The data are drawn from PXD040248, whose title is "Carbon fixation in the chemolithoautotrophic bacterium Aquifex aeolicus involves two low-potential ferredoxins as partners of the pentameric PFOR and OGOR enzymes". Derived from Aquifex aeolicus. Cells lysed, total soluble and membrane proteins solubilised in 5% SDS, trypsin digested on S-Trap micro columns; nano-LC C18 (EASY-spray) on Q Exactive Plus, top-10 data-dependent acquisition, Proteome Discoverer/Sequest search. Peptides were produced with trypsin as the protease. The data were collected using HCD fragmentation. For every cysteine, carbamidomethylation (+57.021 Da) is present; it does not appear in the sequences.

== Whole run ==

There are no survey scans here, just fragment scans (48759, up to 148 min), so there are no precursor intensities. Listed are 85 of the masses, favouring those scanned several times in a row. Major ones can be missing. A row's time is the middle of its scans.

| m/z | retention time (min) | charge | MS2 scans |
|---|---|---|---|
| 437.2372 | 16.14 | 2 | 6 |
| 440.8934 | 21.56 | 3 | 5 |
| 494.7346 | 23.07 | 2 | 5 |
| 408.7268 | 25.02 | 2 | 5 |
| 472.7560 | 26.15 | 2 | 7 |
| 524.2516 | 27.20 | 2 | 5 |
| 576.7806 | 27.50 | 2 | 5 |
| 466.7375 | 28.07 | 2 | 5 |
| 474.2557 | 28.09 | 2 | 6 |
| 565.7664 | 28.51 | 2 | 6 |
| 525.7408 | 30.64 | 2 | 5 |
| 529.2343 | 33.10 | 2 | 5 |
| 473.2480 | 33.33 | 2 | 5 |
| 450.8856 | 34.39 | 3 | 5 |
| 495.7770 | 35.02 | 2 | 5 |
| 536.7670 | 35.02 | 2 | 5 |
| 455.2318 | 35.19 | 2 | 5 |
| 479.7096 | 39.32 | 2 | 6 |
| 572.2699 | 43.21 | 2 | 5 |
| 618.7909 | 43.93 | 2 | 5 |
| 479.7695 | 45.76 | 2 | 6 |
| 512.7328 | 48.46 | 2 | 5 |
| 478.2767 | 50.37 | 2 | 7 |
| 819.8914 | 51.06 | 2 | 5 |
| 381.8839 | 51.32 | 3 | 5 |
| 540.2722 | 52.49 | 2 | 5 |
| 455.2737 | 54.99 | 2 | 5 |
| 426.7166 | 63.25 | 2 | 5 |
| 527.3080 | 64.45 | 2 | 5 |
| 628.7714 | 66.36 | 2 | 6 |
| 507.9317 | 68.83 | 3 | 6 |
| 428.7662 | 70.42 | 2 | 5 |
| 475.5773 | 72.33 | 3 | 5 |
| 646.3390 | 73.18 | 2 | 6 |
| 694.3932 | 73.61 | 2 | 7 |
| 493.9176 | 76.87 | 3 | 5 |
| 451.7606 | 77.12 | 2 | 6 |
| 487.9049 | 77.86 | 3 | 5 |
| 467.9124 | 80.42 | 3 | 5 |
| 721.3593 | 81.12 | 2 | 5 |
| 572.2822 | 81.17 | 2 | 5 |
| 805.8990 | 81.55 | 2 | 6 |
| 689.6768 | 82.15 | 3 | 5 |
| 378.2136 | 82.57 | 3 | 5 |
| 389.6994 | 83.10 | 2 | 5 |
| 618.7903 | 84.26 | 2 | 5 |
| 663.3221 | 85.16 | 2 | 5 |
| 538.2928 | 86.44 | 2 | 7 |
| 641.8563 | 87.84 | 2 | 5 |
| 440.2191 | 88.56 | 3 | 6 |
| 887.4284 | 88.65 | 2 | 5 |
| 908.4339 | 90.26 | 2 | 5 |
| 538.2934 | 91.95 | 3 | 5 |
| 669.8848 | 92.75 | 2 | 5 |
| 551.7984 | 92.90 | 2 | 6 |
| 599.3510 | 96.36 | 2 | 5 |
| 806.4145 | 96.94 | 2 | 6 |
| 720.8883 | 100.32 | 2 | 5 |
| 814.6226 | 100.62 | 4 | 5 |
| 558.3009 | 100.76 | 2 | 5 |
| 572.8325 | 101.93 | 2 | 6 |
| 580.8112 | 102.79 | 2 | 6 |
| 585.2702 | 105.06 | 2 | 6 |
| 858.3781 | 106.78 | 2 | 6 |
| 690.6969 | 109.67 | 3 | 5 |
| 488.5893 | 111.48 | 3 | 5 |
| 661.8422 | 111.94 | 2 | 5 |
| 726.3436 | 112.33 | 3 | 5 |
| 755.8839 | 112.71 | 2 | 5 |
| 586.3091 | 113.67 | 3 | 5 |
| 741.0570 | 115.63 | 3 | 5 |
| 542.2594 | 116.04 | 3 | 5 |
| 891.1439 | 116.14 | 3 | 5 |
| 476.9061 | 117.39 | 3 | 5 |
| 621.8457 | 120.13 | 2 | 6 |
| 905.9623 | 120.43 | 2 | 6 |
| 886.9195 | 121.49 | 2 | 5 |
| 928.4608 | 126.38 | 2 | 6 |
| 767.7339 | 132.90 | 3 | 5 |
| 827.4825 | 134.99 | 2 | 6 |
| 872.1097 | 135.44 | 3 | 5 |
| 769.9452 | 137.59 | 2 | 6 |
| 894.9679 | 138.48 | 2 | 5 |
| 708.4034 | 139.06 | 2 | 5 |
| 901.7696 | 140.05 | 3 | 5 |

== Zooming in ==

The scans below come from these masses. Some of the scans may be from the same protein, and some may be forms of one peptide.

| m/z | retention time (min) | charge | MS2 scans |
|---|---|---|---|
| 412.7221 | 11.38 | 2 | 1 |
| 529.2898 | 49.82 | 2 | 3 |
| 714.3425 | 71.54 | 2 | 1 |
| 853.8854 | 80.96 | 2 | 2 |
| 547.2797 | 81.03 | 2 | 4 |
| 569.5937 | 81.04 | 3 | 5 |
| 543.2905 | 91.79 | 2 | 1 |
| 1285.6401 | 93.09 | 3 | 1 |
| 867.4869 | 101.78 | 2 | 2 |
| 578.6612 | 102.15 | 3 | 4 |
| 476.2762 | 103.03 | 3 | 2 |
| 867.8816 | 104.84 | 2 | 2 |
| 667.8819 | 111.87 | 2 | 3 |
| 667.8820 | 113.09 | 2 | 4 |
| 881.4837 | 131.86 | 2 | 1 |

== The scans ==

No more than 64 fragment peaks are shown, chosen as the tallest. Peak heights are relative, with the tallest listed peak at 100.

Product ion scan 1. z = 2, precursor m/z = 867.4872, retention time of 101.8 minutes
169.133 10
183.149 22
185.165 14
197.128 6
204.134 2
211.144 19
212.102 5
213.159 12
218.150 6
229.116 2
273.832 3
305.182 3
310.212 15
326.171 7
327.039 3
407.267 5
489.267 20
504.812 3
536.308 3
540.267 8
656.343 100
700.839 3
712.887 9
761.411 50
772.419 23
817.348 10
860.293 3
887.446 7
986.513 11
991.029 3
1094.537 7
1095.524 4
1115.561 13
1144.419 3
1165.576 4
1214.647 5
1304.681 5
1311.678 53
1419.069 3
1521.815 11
Interpretation: VIPLPVEVDPEKAEAK (99%)
Protein: Small heat shock protein (Class I) (hspC, O67316)
Peak labels: y2+ at 218.150 | y7+ at 772.419 | y8+ at 887.446 | y9+ at 986.513 | y10+ at 1115.561 | y12+ at 1311.678 | y12++ at 656.343 | y13++ at 712.887 | y14+ at 1521.815 | y14++ at 761.411 | b2+ at 213.159 | b3+ at 310.212 | a2+ at 185.165 | int(PV-CO) at 169.133 | int(IP-CO) at 183.149 | int(PV) at 197.128 | int(IP) at 211.144 | int(PVE) at 326.171 | int(PLPV) at 407.267 | int(PLPVE) at 536.308 | int(PVEVD) at 540.267

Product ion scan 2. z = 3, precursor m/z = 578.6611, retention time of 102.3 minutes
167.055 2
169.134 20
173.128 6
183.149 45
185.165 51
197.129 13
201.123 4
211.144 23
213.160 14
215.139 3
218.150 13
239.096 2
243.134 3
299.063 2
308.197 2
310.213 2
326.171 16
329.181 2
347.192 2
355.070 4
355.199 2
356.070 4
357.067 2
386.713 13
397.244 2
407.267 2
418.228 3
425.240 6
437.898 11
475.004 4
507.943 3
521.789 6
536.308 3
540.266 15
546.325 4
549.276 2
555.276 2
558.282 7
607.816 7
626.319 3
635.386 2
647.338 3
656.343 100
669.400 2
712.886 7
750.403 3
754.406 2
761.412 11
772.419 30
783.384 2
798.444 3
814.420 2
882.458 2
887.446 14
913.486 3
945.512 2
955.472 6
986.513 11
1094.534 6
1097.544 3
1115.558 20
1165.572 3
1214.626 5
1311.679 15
Same neutral mass as scan 1, in a different charge state. Recurring here: scan 1's y7+, y8+, y9+, y10+, y12+, y12++, y13++ and y14++.
Interpretation: VIPLPVEVDPEKAEAK (99%)
Protein: Small heat shock protein (Class I) (hspC, O67316)
Peak labels: y2+ at 218.150 | y3+ at 347.192 | y4+ at 418.228 | y5+ at 546.325 | y7+ at 772.419 | y7++ at 386.713 | y8+ at 887.446 | y9+ at 986.513 | y10+ at 1115.558 | y10++ at 558.282 | y11+ at 1214.626 | y11++ at 607.816 | y12+ at 1311.679 | y12++ at 656.343 | y13++ at 712.886 | y14++ at 761.412 | y14+++ at 507.943 | b2+ at 213.160 | b3+ at 310.213 | y2-NH3+ at 201.123 | y3-H2O+ at 329.181 | y7-H2O+ at 754.406 | y10-H2O+ at 1097.544 | y10-H2O++ at 549.276 | y12-H2O++ at 647.338 | b14-NH3++ at 750.403 | a2+ at 185.165 | int(PV-CO) at 169.134 | int(IP-CO) at 183.149 | int(PV) at 197.129 | int(IP) at 211.144 | int(PLP) at 308.197 | int(PVE) at 326.171 | int(PEK) at 355.199 | int(PLPV) at 407.267 | int(PVEV) at 425.240 | int(PLPVE) at 536.308 | int(PVEVD) at 540.266 | int(PEKAE) at 555.276

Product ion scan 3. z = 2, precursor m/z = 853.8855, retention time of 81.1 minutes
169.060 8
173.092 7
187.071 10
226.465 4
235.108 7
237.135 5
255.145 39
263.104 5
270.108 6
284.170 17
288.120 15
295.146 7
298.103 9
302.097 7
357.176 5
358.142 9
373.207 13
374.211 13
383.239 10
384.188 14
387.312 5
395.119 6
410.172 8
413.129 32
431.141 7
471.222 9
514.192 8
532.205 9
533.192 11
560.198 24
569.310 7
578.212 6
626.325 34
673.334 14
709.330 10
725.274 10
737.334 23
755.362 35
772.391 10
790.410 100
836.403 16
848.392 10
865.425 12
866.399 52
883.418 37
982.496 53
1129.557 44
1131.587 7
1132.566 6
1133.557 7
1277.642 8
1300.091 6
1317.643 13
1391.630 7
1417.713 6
Interpretation: EGEDFFVQEGGEVHK (99%)
Protein: DNA-directed RNA polymerase subunit omega (rpoZ, O66570)
Peak labels: y2+ at 284.170 | y3+ at 383.239 | y5+ at 569.310 | y6+ at 626.325 | y7+ at 755.362 | y8+ at 883.418 | y9+ at 982.496 | y10+ at 1129.557 | b2+ at 187.071 | b4+ at 431.141 | b5+ at 578.212 | b6+ at 725.274 | y8-H2O+ at 865.425 | y8-NH3+ at 866.399 | b2-H2O+ at 169.060 | b3-H2O+ at 298.103 | b4-H2O+ at 413.129 | b5-H2O+ at 560.198 | a3+ at 288.120 | int(DF-CO) at 235.108 | int(VH) at 237.135 | int(DF) at 263.104 | int(FF) at 295.146 | int(GED) at 302.097 | int(VQE) at 357.176 | int(DFF) at 410.172

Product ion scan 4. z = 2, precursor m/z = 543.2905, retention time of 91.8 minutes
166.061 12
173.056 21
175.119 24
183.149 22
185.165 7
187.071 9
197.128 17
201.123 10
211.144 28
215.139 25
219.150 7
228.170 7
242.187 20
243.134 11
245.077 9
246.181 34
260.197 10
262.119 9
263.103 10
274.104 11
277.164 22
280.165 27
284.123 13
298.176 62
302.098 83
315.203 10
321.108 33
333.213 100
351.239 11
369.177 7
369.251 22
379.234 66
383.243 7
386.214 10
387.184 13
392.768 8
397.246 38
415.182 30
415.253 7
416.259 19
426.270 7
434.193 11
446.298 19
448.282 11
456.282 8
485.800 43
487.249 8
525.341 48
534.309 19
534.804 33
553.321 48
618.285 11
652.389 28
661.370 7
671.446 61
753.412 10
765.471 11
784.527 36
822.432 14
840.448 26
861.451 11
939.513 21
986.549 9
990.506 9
Interpretation: [Formyl]-YELVHAAVR (30%)
Protein: DNA-directed RNA polymerase subunit omega (rpoZ, O66570), if the peptide is right
Peak labels: y1+ at 175.119 | y4+ at 416.259 | y5+ at 553.321 | y5++ at 277.164 | y6+ at 652.389 | y7+ at 765.471 | y7++ at 383.243 | b2+ at 321.108 | b3+ at 434.193

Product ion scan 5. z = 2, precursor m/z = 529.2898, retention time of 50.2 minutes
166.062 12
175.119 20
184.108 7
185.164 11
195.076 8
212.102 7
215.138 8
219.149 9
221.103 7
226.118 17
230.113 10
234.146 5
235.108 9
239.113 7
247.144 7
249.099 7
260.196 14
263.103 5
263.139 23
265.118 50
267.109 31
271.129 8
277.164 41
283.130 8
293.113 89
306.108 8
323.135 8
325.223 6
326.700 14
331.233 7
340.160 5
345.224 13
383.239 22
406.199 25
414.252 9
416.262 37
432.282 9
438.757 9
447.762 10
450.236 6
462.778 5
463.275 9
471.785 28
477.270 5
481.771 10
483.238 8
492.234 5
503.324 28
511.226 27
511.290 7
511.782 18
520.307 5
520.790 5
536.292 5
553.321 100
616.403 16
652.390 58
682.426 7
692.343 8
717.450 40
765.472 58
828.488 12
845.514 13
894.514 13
Interpretation: YELVHAAVR (90%)
Protein: DNA-directed RNA polymerase subunit omega (rpoZ, O66570)
Peak labels: y1+ at 175.119 | y3+ at 345.224 | y4+ at 416.262 | y5+ at 553.321 | y5++ at 277.164 | y6+ at 652.390 | y6++ at 326.700 | y7+ at 765.472 | y7++ at 383.239 | y8+ at 894.514 | y8++ at 447.762 | b2+ at 293.113 | b3+ at 406.199 | y5-NH3+ at 536.292 | y8-H2O++ at 438.757 | a2+ at 265.118

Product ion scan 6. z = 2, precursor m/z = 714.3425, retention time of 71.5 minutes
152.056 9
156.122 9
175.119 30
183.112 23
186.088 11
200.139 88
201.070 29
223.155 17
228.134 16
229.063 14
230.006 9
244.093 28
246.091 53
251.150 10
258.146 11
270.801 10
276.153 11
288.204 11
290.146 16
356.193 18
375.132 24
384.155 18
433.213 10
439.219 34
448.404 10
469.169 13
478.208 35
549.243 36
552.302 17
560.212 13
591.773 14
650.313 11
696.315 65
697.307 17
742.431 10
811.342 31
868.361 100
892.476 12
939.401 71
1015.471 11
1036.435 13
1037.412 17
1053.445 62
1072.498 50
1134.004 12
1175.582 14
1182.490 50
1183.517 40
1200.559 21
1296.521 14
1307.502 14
Interpretation: NLQGNADYIYEK (99%)
Protein: HTH cro/C1-type domain-containing protein (aq_1018, O67131)
Peak labels: y2+ at 276.153 | y3+ at 439.219 | y4+ at 552.302 | y8+ at 1015.471 | y9+ at 1072.498 | y10+ at 1200.559 | b2+ at 228.134 | b3+ at 356.193 | y2-H2O+ at 258.146 | y10-NH3+ at 1183.517 | y10-H2O++ at 591.773 | a2+ at 200.139
Likely also present: MNENAGDFAGMDR, charge 2, m/z 714.29; its peaks: y1+ at 175.119 | b2+ at 246.091 | y2+ at 290.146 | b3+ at 375.132 | y4+ at 478.208 | y5+ at 549.243 | b5+ at 560.212 | y6+ at 696.315 | y7+ at 811.342 | y8+ at 868.361 | y9+ at 939.401 | y10+ at 1053.445 | y11+ at 1182.490 | y12+ at 1296.521

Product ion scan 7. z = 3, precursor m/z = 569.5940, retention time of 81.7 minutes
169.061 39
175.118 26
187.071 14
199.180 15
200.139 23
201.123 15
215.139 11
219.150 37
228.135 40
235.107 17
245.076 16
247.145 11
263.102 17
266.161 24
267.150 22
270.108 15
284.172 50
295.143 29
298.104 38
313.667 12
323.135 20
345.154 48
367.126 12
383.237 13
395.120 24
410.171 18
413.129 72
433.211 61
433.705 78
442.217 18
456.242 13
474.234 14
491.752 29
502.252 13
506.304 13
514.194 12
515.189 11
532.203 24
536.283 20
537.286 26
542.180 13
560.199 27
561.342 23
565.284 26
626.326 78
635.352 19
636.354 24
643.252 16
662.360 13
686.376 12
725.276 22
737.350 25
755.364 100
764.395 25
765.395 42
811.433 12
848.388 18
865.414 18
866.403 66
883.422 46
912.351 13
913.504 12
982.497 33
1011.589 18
The same neutral mass as scan 3, at another charge. Shared peaks include that scan's b2+, b6+, y2+, y3+, y6+, y7+, y8+ and y9+.
Interpretation: EGEDFFVQEGGEVHK (99%)
Protein: DNA-directed RNA polymerase subunit omega (rpoZ, O66570)
Peak labels: y2+ at 284.172 | y3+ at 383.237 | y6+ at 626.326 | y6++ at 313.667 | y7+ at 755.364 | y8+ at 883.422 | y8++ at 442.217 | y9+ at 982.497 | y9++ at 491.752 | y10++ at 565.284 | b2+ at 187.071 | b6+ at 725.276 | y2-H2O+ at 266.161 | y2-NH3+ at 267.150 | y7-H2O+ at 737.350 | y8-H2O+ at 865.414 | y8-NH3+ at 866.403 | y8-H2O++ at 433.211 | y8-NH3++ at 433.705 | b2-H2O+ at 169.061 | b3-H2O+ at 298.104 | b4-H2O+ at 413.129 | b5-H2O+ at 560.199 | int(VQ-CO) at 200.139 | int(FV-CO) at 219.150 | int(VQ) at 228.135 | int(DF-CO) at 235.107 | int(ED) at 245.076 | int(FV) at 247.145 | int(DF) at 263.102 | int(FF) at 295.143 | int(DFF) at 410.171

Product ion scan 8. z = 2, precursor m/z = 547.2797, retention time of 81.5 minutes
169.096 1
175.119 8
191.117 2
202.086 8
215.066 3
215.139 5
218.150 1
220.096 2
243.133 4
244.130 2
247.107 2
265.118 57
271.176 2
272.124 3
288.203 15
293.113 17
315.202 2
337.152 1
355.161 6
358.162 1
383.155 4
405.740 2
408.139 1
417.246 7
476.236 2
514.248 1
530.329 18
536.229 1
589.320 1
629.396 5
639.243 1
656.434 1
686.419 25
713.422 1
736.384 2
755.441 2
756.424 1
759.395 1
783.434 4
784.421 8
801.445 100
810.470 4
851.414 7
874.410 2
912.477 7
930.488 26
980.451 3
Interpretation: YEN[Deamidated]GVLEIR (99%)
Protein: Small heat shock protein (Class I) (hspC, O67316)
Peak labels: y1+ at 175.119 | y2+ at 288.203 | y3+ at 417.246 | y4+ at 530.329 | y5+ at 629.396 | y5++ at 315.202 | y6+ at 686.419 | y7+ at 801.445 | y8+ at 930.488 | b2+ at 293.113 | b3+ at 408.139 | y2-NH3+ at 271.176 | y7-H2O+ at 783.434 | y7-NH3+ at 784.421 | y8-H2O+ at 912.477 | a2+ at 265.118 | int(LE-CO) at 215.139 | int(LE) at 243.133 | int(N[Deamidated]GV) at 272.124

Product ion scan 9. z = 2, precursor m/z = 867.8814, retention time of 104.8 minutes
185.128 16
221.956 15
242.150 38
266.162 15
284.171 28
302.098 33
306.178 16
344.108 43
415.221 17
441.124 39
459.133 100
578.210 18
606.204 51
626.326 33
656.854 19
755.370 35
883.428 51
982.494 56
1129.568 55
Against scan 7, the neutral mass is about 27.99 Da heavier. Shared peaks include that scan's y2+, y6+, y7+, y8+ and y9+.
Interpretation: [Formyl]-EGEDFFVQEGGEVHK (90%)
Protein: DNA-directed RNA polymerase subunit omega (rpoZ, O66570)
Peak labels: y2+ at 284.171 | y6+ at 626.326 | y7+ at 755.370 | y8+ at 883.428 | y9+ at 982.494 | y10+ at 1129.568 | b3+ at 344.108 | b4+ at 459.133 | b5+ at 606.204 | y2-H2O+ at 266.162 | b4-H2O+ at 441.124 | a5+ at 578.210 | int(GED) at 302.098

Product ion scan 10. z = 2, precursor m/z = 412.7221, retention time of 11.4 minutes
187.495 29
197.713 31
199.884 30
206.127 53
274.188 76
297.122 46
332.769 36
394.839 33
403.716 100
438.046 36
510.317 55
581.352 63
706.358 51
Interpretation: ENAVHVR (98%)
Protein: Small heat shock protein (Class I) (hspC, O67316)
Peak labels: y2+ at 274.188 | y4+ at 510.317 | y5+ at 581.352 | b3-H2O+ at 297.122 | parent-H2O++ at 403.716

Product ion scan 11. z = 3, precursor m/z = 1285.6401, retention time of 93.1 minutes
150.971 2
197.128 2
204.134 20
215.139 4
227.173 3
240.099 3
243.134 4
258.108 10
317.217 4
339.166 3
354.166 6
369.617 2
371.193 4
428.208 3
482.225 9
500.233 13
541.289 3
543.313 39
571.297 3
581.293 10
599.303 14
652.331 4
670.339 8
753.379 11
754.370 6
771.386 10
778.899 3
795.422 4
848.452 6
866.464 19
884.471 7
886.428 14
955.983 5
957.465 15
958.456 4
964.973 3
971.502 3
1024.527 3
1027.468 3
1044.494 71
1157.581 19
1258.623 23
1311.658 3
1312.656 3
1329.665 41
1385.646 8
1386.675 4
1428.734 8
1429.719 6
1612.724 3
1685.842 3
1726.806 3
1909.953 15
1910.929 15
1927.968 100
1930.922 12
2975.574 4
Interpretation: no reliable match

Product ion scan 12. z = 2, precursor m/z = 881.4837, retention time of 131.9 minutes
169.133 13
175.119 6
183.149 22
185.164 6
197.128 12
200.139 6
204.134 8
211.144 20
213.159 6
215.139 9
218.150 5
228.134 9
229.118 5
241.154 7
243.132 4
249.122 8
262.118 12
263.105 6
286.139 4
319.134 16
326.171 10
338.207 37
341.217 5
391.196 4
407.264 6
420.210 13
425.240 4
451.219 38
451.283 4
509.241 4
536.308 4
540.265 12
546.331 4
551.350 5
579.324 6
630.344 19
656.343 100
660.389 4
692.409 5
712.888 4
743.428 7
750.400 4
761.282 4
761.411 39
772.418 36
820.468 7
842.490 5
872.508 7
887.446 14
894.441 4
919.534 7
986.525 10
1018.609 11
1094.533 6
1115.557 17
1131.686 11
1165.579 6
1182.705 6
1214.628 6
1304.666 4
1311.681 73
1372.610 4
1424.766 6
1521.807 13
Against scan 2, this peptide measures about 27.99 Da heavier. Recurring here: scan 2's y7+, y8+, y10+, y11+, y12+, y12++, y13++ and y14++. Moved by the same mass: that scan's b2+ to 241.154, b3+ to 338.207.
Interpretation: [Formyl]-VIPLPVEVDPEKAEAK (85%)
Protein: Small heat shock protein (Class I) (hspC, O67316)
Peak labels: y2+ at 218.150 | y7+ at 772.418 | y8+ at 887.446 | y10+ at 1115.557 | y11+ at 1214.628 | y12+ at 1311.681 | y12++ at 656.343 | y13+ at 1424.766 | y13++ at 712.888 | y14+ at 1521.807 | y14++ at 761.411 | b2+ at 241.154 | b3+ at 338.207 | y2-H2O+ at 200.139 | a2+ at 213.159 | int(PV-CO) at 169.133 | int(IP-CO) at 183.149 | int(PV) at 197.128 | int(IP) at 211.144 | int(VE) at 229.118 | int(PVE) at 326.171 | int(PLPV) at 407.264 | int(PVEV) at 425.240 | int(PLPVE) at 536.308 | int(PVEVD) at 540.265

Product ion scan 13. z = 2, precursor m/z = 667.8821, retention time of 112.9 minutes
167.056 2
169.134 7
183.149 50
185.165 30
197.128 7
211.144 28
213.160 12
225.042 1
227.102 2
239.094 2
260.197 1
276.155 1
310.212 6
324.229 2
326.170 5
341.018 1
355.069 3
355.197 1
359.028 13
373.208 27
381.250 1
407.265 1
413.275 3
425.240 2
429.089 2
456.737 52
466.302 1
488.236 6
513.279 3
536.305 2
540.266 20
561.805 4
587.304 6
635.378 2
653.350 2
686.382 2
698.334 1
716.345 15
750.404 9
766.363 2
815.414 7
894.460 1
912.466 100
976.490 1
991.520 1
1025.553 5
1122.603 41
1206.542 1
Compared with scan 1, this peptide measures about 399.21 Da lighter. Recurring here: scan 1's b2+ and b3+. Moved by the same mass: scan 1's y7+ to 373.208 (y3+ here), y8+ to 488.236 (y4+ here), y9+ to 587.304 (y5+ here), y10+ to 716.345 (y6+ here), y12+ to 912.466 (y8+ here).
Interpretation: VIPLPVEVDPEK (99%)
Protein: Small heat shock protein (Class I) (hspC, O67316)
Peak labels: y2+ at 276.155 | y3+ at 373.208 | y4+ at 488.236 | y5+ at 587.304 | y6+ at 716.345 | y7+ at 815.414 | y8+ at 912.466 | y8++ at 456.737 | y9+ at 1025.553 | y9++ at 513.279 | y10+ at 1122.603 | y10++ at 561.805 | b2+ at 213.160 | b3+ at 310.212 | y3-H2O+ at 355.197 | y6-H2O+ at 698.334 | y8-H2O+ at 894.460 | a2+ at 185.165 | int(PV-CO) at 169.134 | int(IP-CO) at 183.149 | int(PV) at 197.128 | int(IP) at 211.144 | int(PE) at 227.102 | int(IPL) at 324.229 | int(PVE) at 326.170 | int(PLPV) at 407.265 | int(PVEV) at 425.240 | int(PLPVE) at 536.305 | int(PVEVD) at 540.266 | int(PLPVEV) at 635.378

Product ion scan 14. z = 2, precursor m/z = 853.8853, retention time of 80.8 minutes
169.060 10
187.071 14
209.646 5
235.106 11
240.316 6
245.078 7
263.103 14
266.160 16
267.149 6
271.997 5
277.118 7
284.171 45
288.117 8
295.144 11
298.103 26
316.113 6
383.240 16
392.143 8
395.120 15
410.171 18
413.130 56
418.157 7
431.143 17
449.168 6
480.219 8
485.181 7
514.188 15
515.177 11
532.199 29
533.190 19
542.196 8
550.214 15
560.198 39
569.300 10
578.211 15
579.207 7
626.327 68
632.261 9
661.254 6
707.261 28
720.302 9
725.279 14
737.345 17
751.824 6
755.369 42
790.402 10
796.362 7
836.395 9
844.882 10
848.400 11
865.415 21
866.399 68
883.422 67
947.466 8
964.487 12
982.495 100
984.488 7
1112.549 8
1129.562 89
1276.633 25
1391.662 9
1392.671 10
Same precursor as scan 3 and at about the same time. Recurring here: scan 3's y2+, y3+, y5+, y6+, y7+, y8+, y9+ and y10+.
Interpretation: EGEDFFVQEGGEVHK (99%)
Protein: DNA-directed RNA polymerase subunit omega (rpoZ, O66570)
Peak labels: y2+ at 284.171 | y3+ at 383.240 | y5+ at 569.300 | y6+ at 626.327 | y7+ at 755.369 | y8+ at 883.422 | y9+ at 982.495 | y10+ at 1129.562 | y11+ at 1276.633 | y12+ at 1391.662 | b2+ at 187.071 | b3+ at 316.113 | b4+ at 431.143 | b5+ at 578.211 | b6+ at 725.279 | y2-H2O+ at 266.160 | y2-NH3+ at 267.149 | y8-H2O+ at 865.415 | y8-NH3+ at 866.399 | y9-H2O+ at 964.487 | y10-NH3+ at 1112.549 | b2-H2O+ at 169.060 | b3-H2O+ at 298.103 | b4-H2O+ at 413.130 | b5-H2O+ at 560.198 | b6-H2O+ at 707.261 | a3+ at 288.117 | a5+ at 550.214 | parent-H2O++ at 844.882 | int(DF-CO) at 235.106 | int(ED) at 245.078 | int(DF) at 263.103 | int(FF) at 295.144 | int(EDF) at 392.143 | int(DFF) at 410.171 | int(GEDF) at 449.168 | y12+ isotope at 1392.671

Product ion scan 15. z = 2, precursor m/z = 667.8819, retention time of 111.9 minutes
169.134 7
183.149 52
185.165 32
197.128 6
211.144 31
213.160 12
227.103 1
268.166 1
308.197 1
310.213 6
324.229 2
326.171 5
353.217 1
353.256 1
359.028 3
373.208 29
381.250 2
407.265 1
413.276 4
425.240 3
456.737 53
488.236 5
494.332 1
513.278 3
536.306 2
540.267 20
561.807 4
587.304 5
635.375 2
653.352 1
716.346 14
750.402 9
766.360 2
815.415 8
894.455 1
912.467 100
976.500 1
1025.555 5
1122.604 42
The same precursor as scan 13. Shared peaks include scan 13's y6+, y7+, y8+, y8++, y9+, y9++, y10+ and y10++.
Interpretation: VIPLPVEVDPEK (99%)
Protein: Small heat shock protein (Class I) (hspC, O67316)
Peak labels: y3+ at 373.208 | y4+ at 488.236 | y5+ at 587.304 | y6+ at 716.346 | y7+ at 815.415 | y8+ at 912.467 | y8++ at 456.737 | y9+ at 1025.555 | y9++ at 513.278 | y10+ at 1122.604 | y10++ at 561.807 | b2+ at 213.160 | b3+ at 310.213 | y8-H2O+ at 894.455 | a2+ at 185.165 | int(PV-CO) at 169.134 | int(IP-CO) at 183.149 | int(PV) at 197.128 | int(IP) at 211.144 | int(PE) at 227.103 | int(PLP) at 308.197 | int(IPL) at 324.229 | int(PVE) at 326.171 | int(PLPV) at 407.265 | int(PVEV) at 425.240 | int(PLPVE) at 536.306 | int(PVEVD) at 540.267 | int(PLPVEV) at 635.375

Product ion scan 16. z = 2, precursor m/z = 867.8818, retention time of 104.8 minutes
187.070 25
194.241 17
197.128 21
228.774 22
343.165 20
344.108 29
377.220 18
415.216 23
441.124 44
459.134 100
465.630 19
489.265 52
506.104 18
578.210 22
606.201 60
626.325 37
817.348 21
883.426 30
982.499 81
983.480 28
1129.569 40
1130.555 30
Interpretation: [Formyl]-EGEDFFVQEGGEVHK (35%)
Protein: DNA-directed RNA polymerase subunit omega (rpoZ, O66570), if the peptide is right
Peak labels: y6+ at 626.325 | y8+ at 883.426 | y9+ at 982.499 | y10+ at 1129.569 | b3+ at 344.108 | b4+ at 459.134 | b5+ at 606.201 | b4-H2O+ at 441.124 | a2+ at 187.070 | a5+ at 578.210

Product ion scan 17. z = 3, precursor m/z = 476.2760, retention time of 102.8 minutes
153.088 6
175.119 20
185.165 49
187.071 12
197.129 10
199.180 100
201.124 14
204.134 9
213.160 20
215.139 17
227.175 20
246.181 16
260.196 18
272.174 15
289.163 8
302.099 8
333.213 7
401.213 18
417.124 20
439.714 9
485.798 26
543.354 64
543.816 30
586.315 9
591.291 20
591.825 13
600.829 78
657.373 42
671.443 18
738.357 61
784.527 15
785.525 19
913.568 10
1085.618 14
Interpretation: unidentified

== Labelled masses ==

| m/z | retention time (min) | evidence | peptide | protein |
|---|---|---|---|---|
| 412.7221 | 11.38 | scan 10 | ENAVHVR | hspC |
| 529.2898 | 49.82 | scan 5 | YELVHAAVR | rpoZ |
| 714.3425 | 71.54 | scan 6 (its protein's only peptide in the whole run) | NLQGNADYIYEK | HTH cro/C1-type domain-containing protein (O67131) (rests on one peptide) |
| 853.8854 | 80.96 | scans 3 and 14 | EGEDFFVQEGGEVHK | rpoZ |
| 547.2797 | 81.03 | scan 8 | YEN[Deamidated]GVLEIR | hspC |
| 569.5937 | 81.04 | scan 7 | EGEDFFVQEGGEVHK | rpoZ |
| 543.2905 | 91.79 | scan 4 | [Formyl]-YELVHAAVR (only a guess) | rpoZ, if the peptide is right |
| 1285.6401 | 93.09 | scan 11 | unknown | - |
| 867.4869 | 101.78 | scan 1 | VIPLPVEVDPEKAEAK | hspC |
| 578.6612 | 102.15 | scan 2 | VIPLPVEVDPEKAEAK | hspC |
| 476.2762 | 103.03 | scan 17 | unknown | - |
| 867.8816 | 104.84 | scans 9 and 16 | [Formyl]-EGEDFFVQEGGEVHK | rpoZ |
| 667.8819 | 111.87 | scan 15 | VIPLPVEVDPEK | hspC |
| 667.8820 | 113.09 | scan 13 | VIPLPVEVDPEK | hspC |
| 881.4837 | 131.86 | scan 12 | [Formyl]-VIPLPVEVDPEKAEAK | hspC |

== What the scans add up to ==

- Scans 1, 2, 8, 10, 12, 13 and 15: 4 peptides of Small heat shock protein (Class I) (hspC, O67316). These scans cover residues 72-78 and 105-129 of its 144 residues.
- Scans 3, 5, 7, 9 and 14: 2 peptides of DNA-directed RNA polymerase subunit omega (rpoZ, O66570). These scans cover residues 18-26 and 34-48 of its 76 residues. Scans 4 and 16 may belong here too.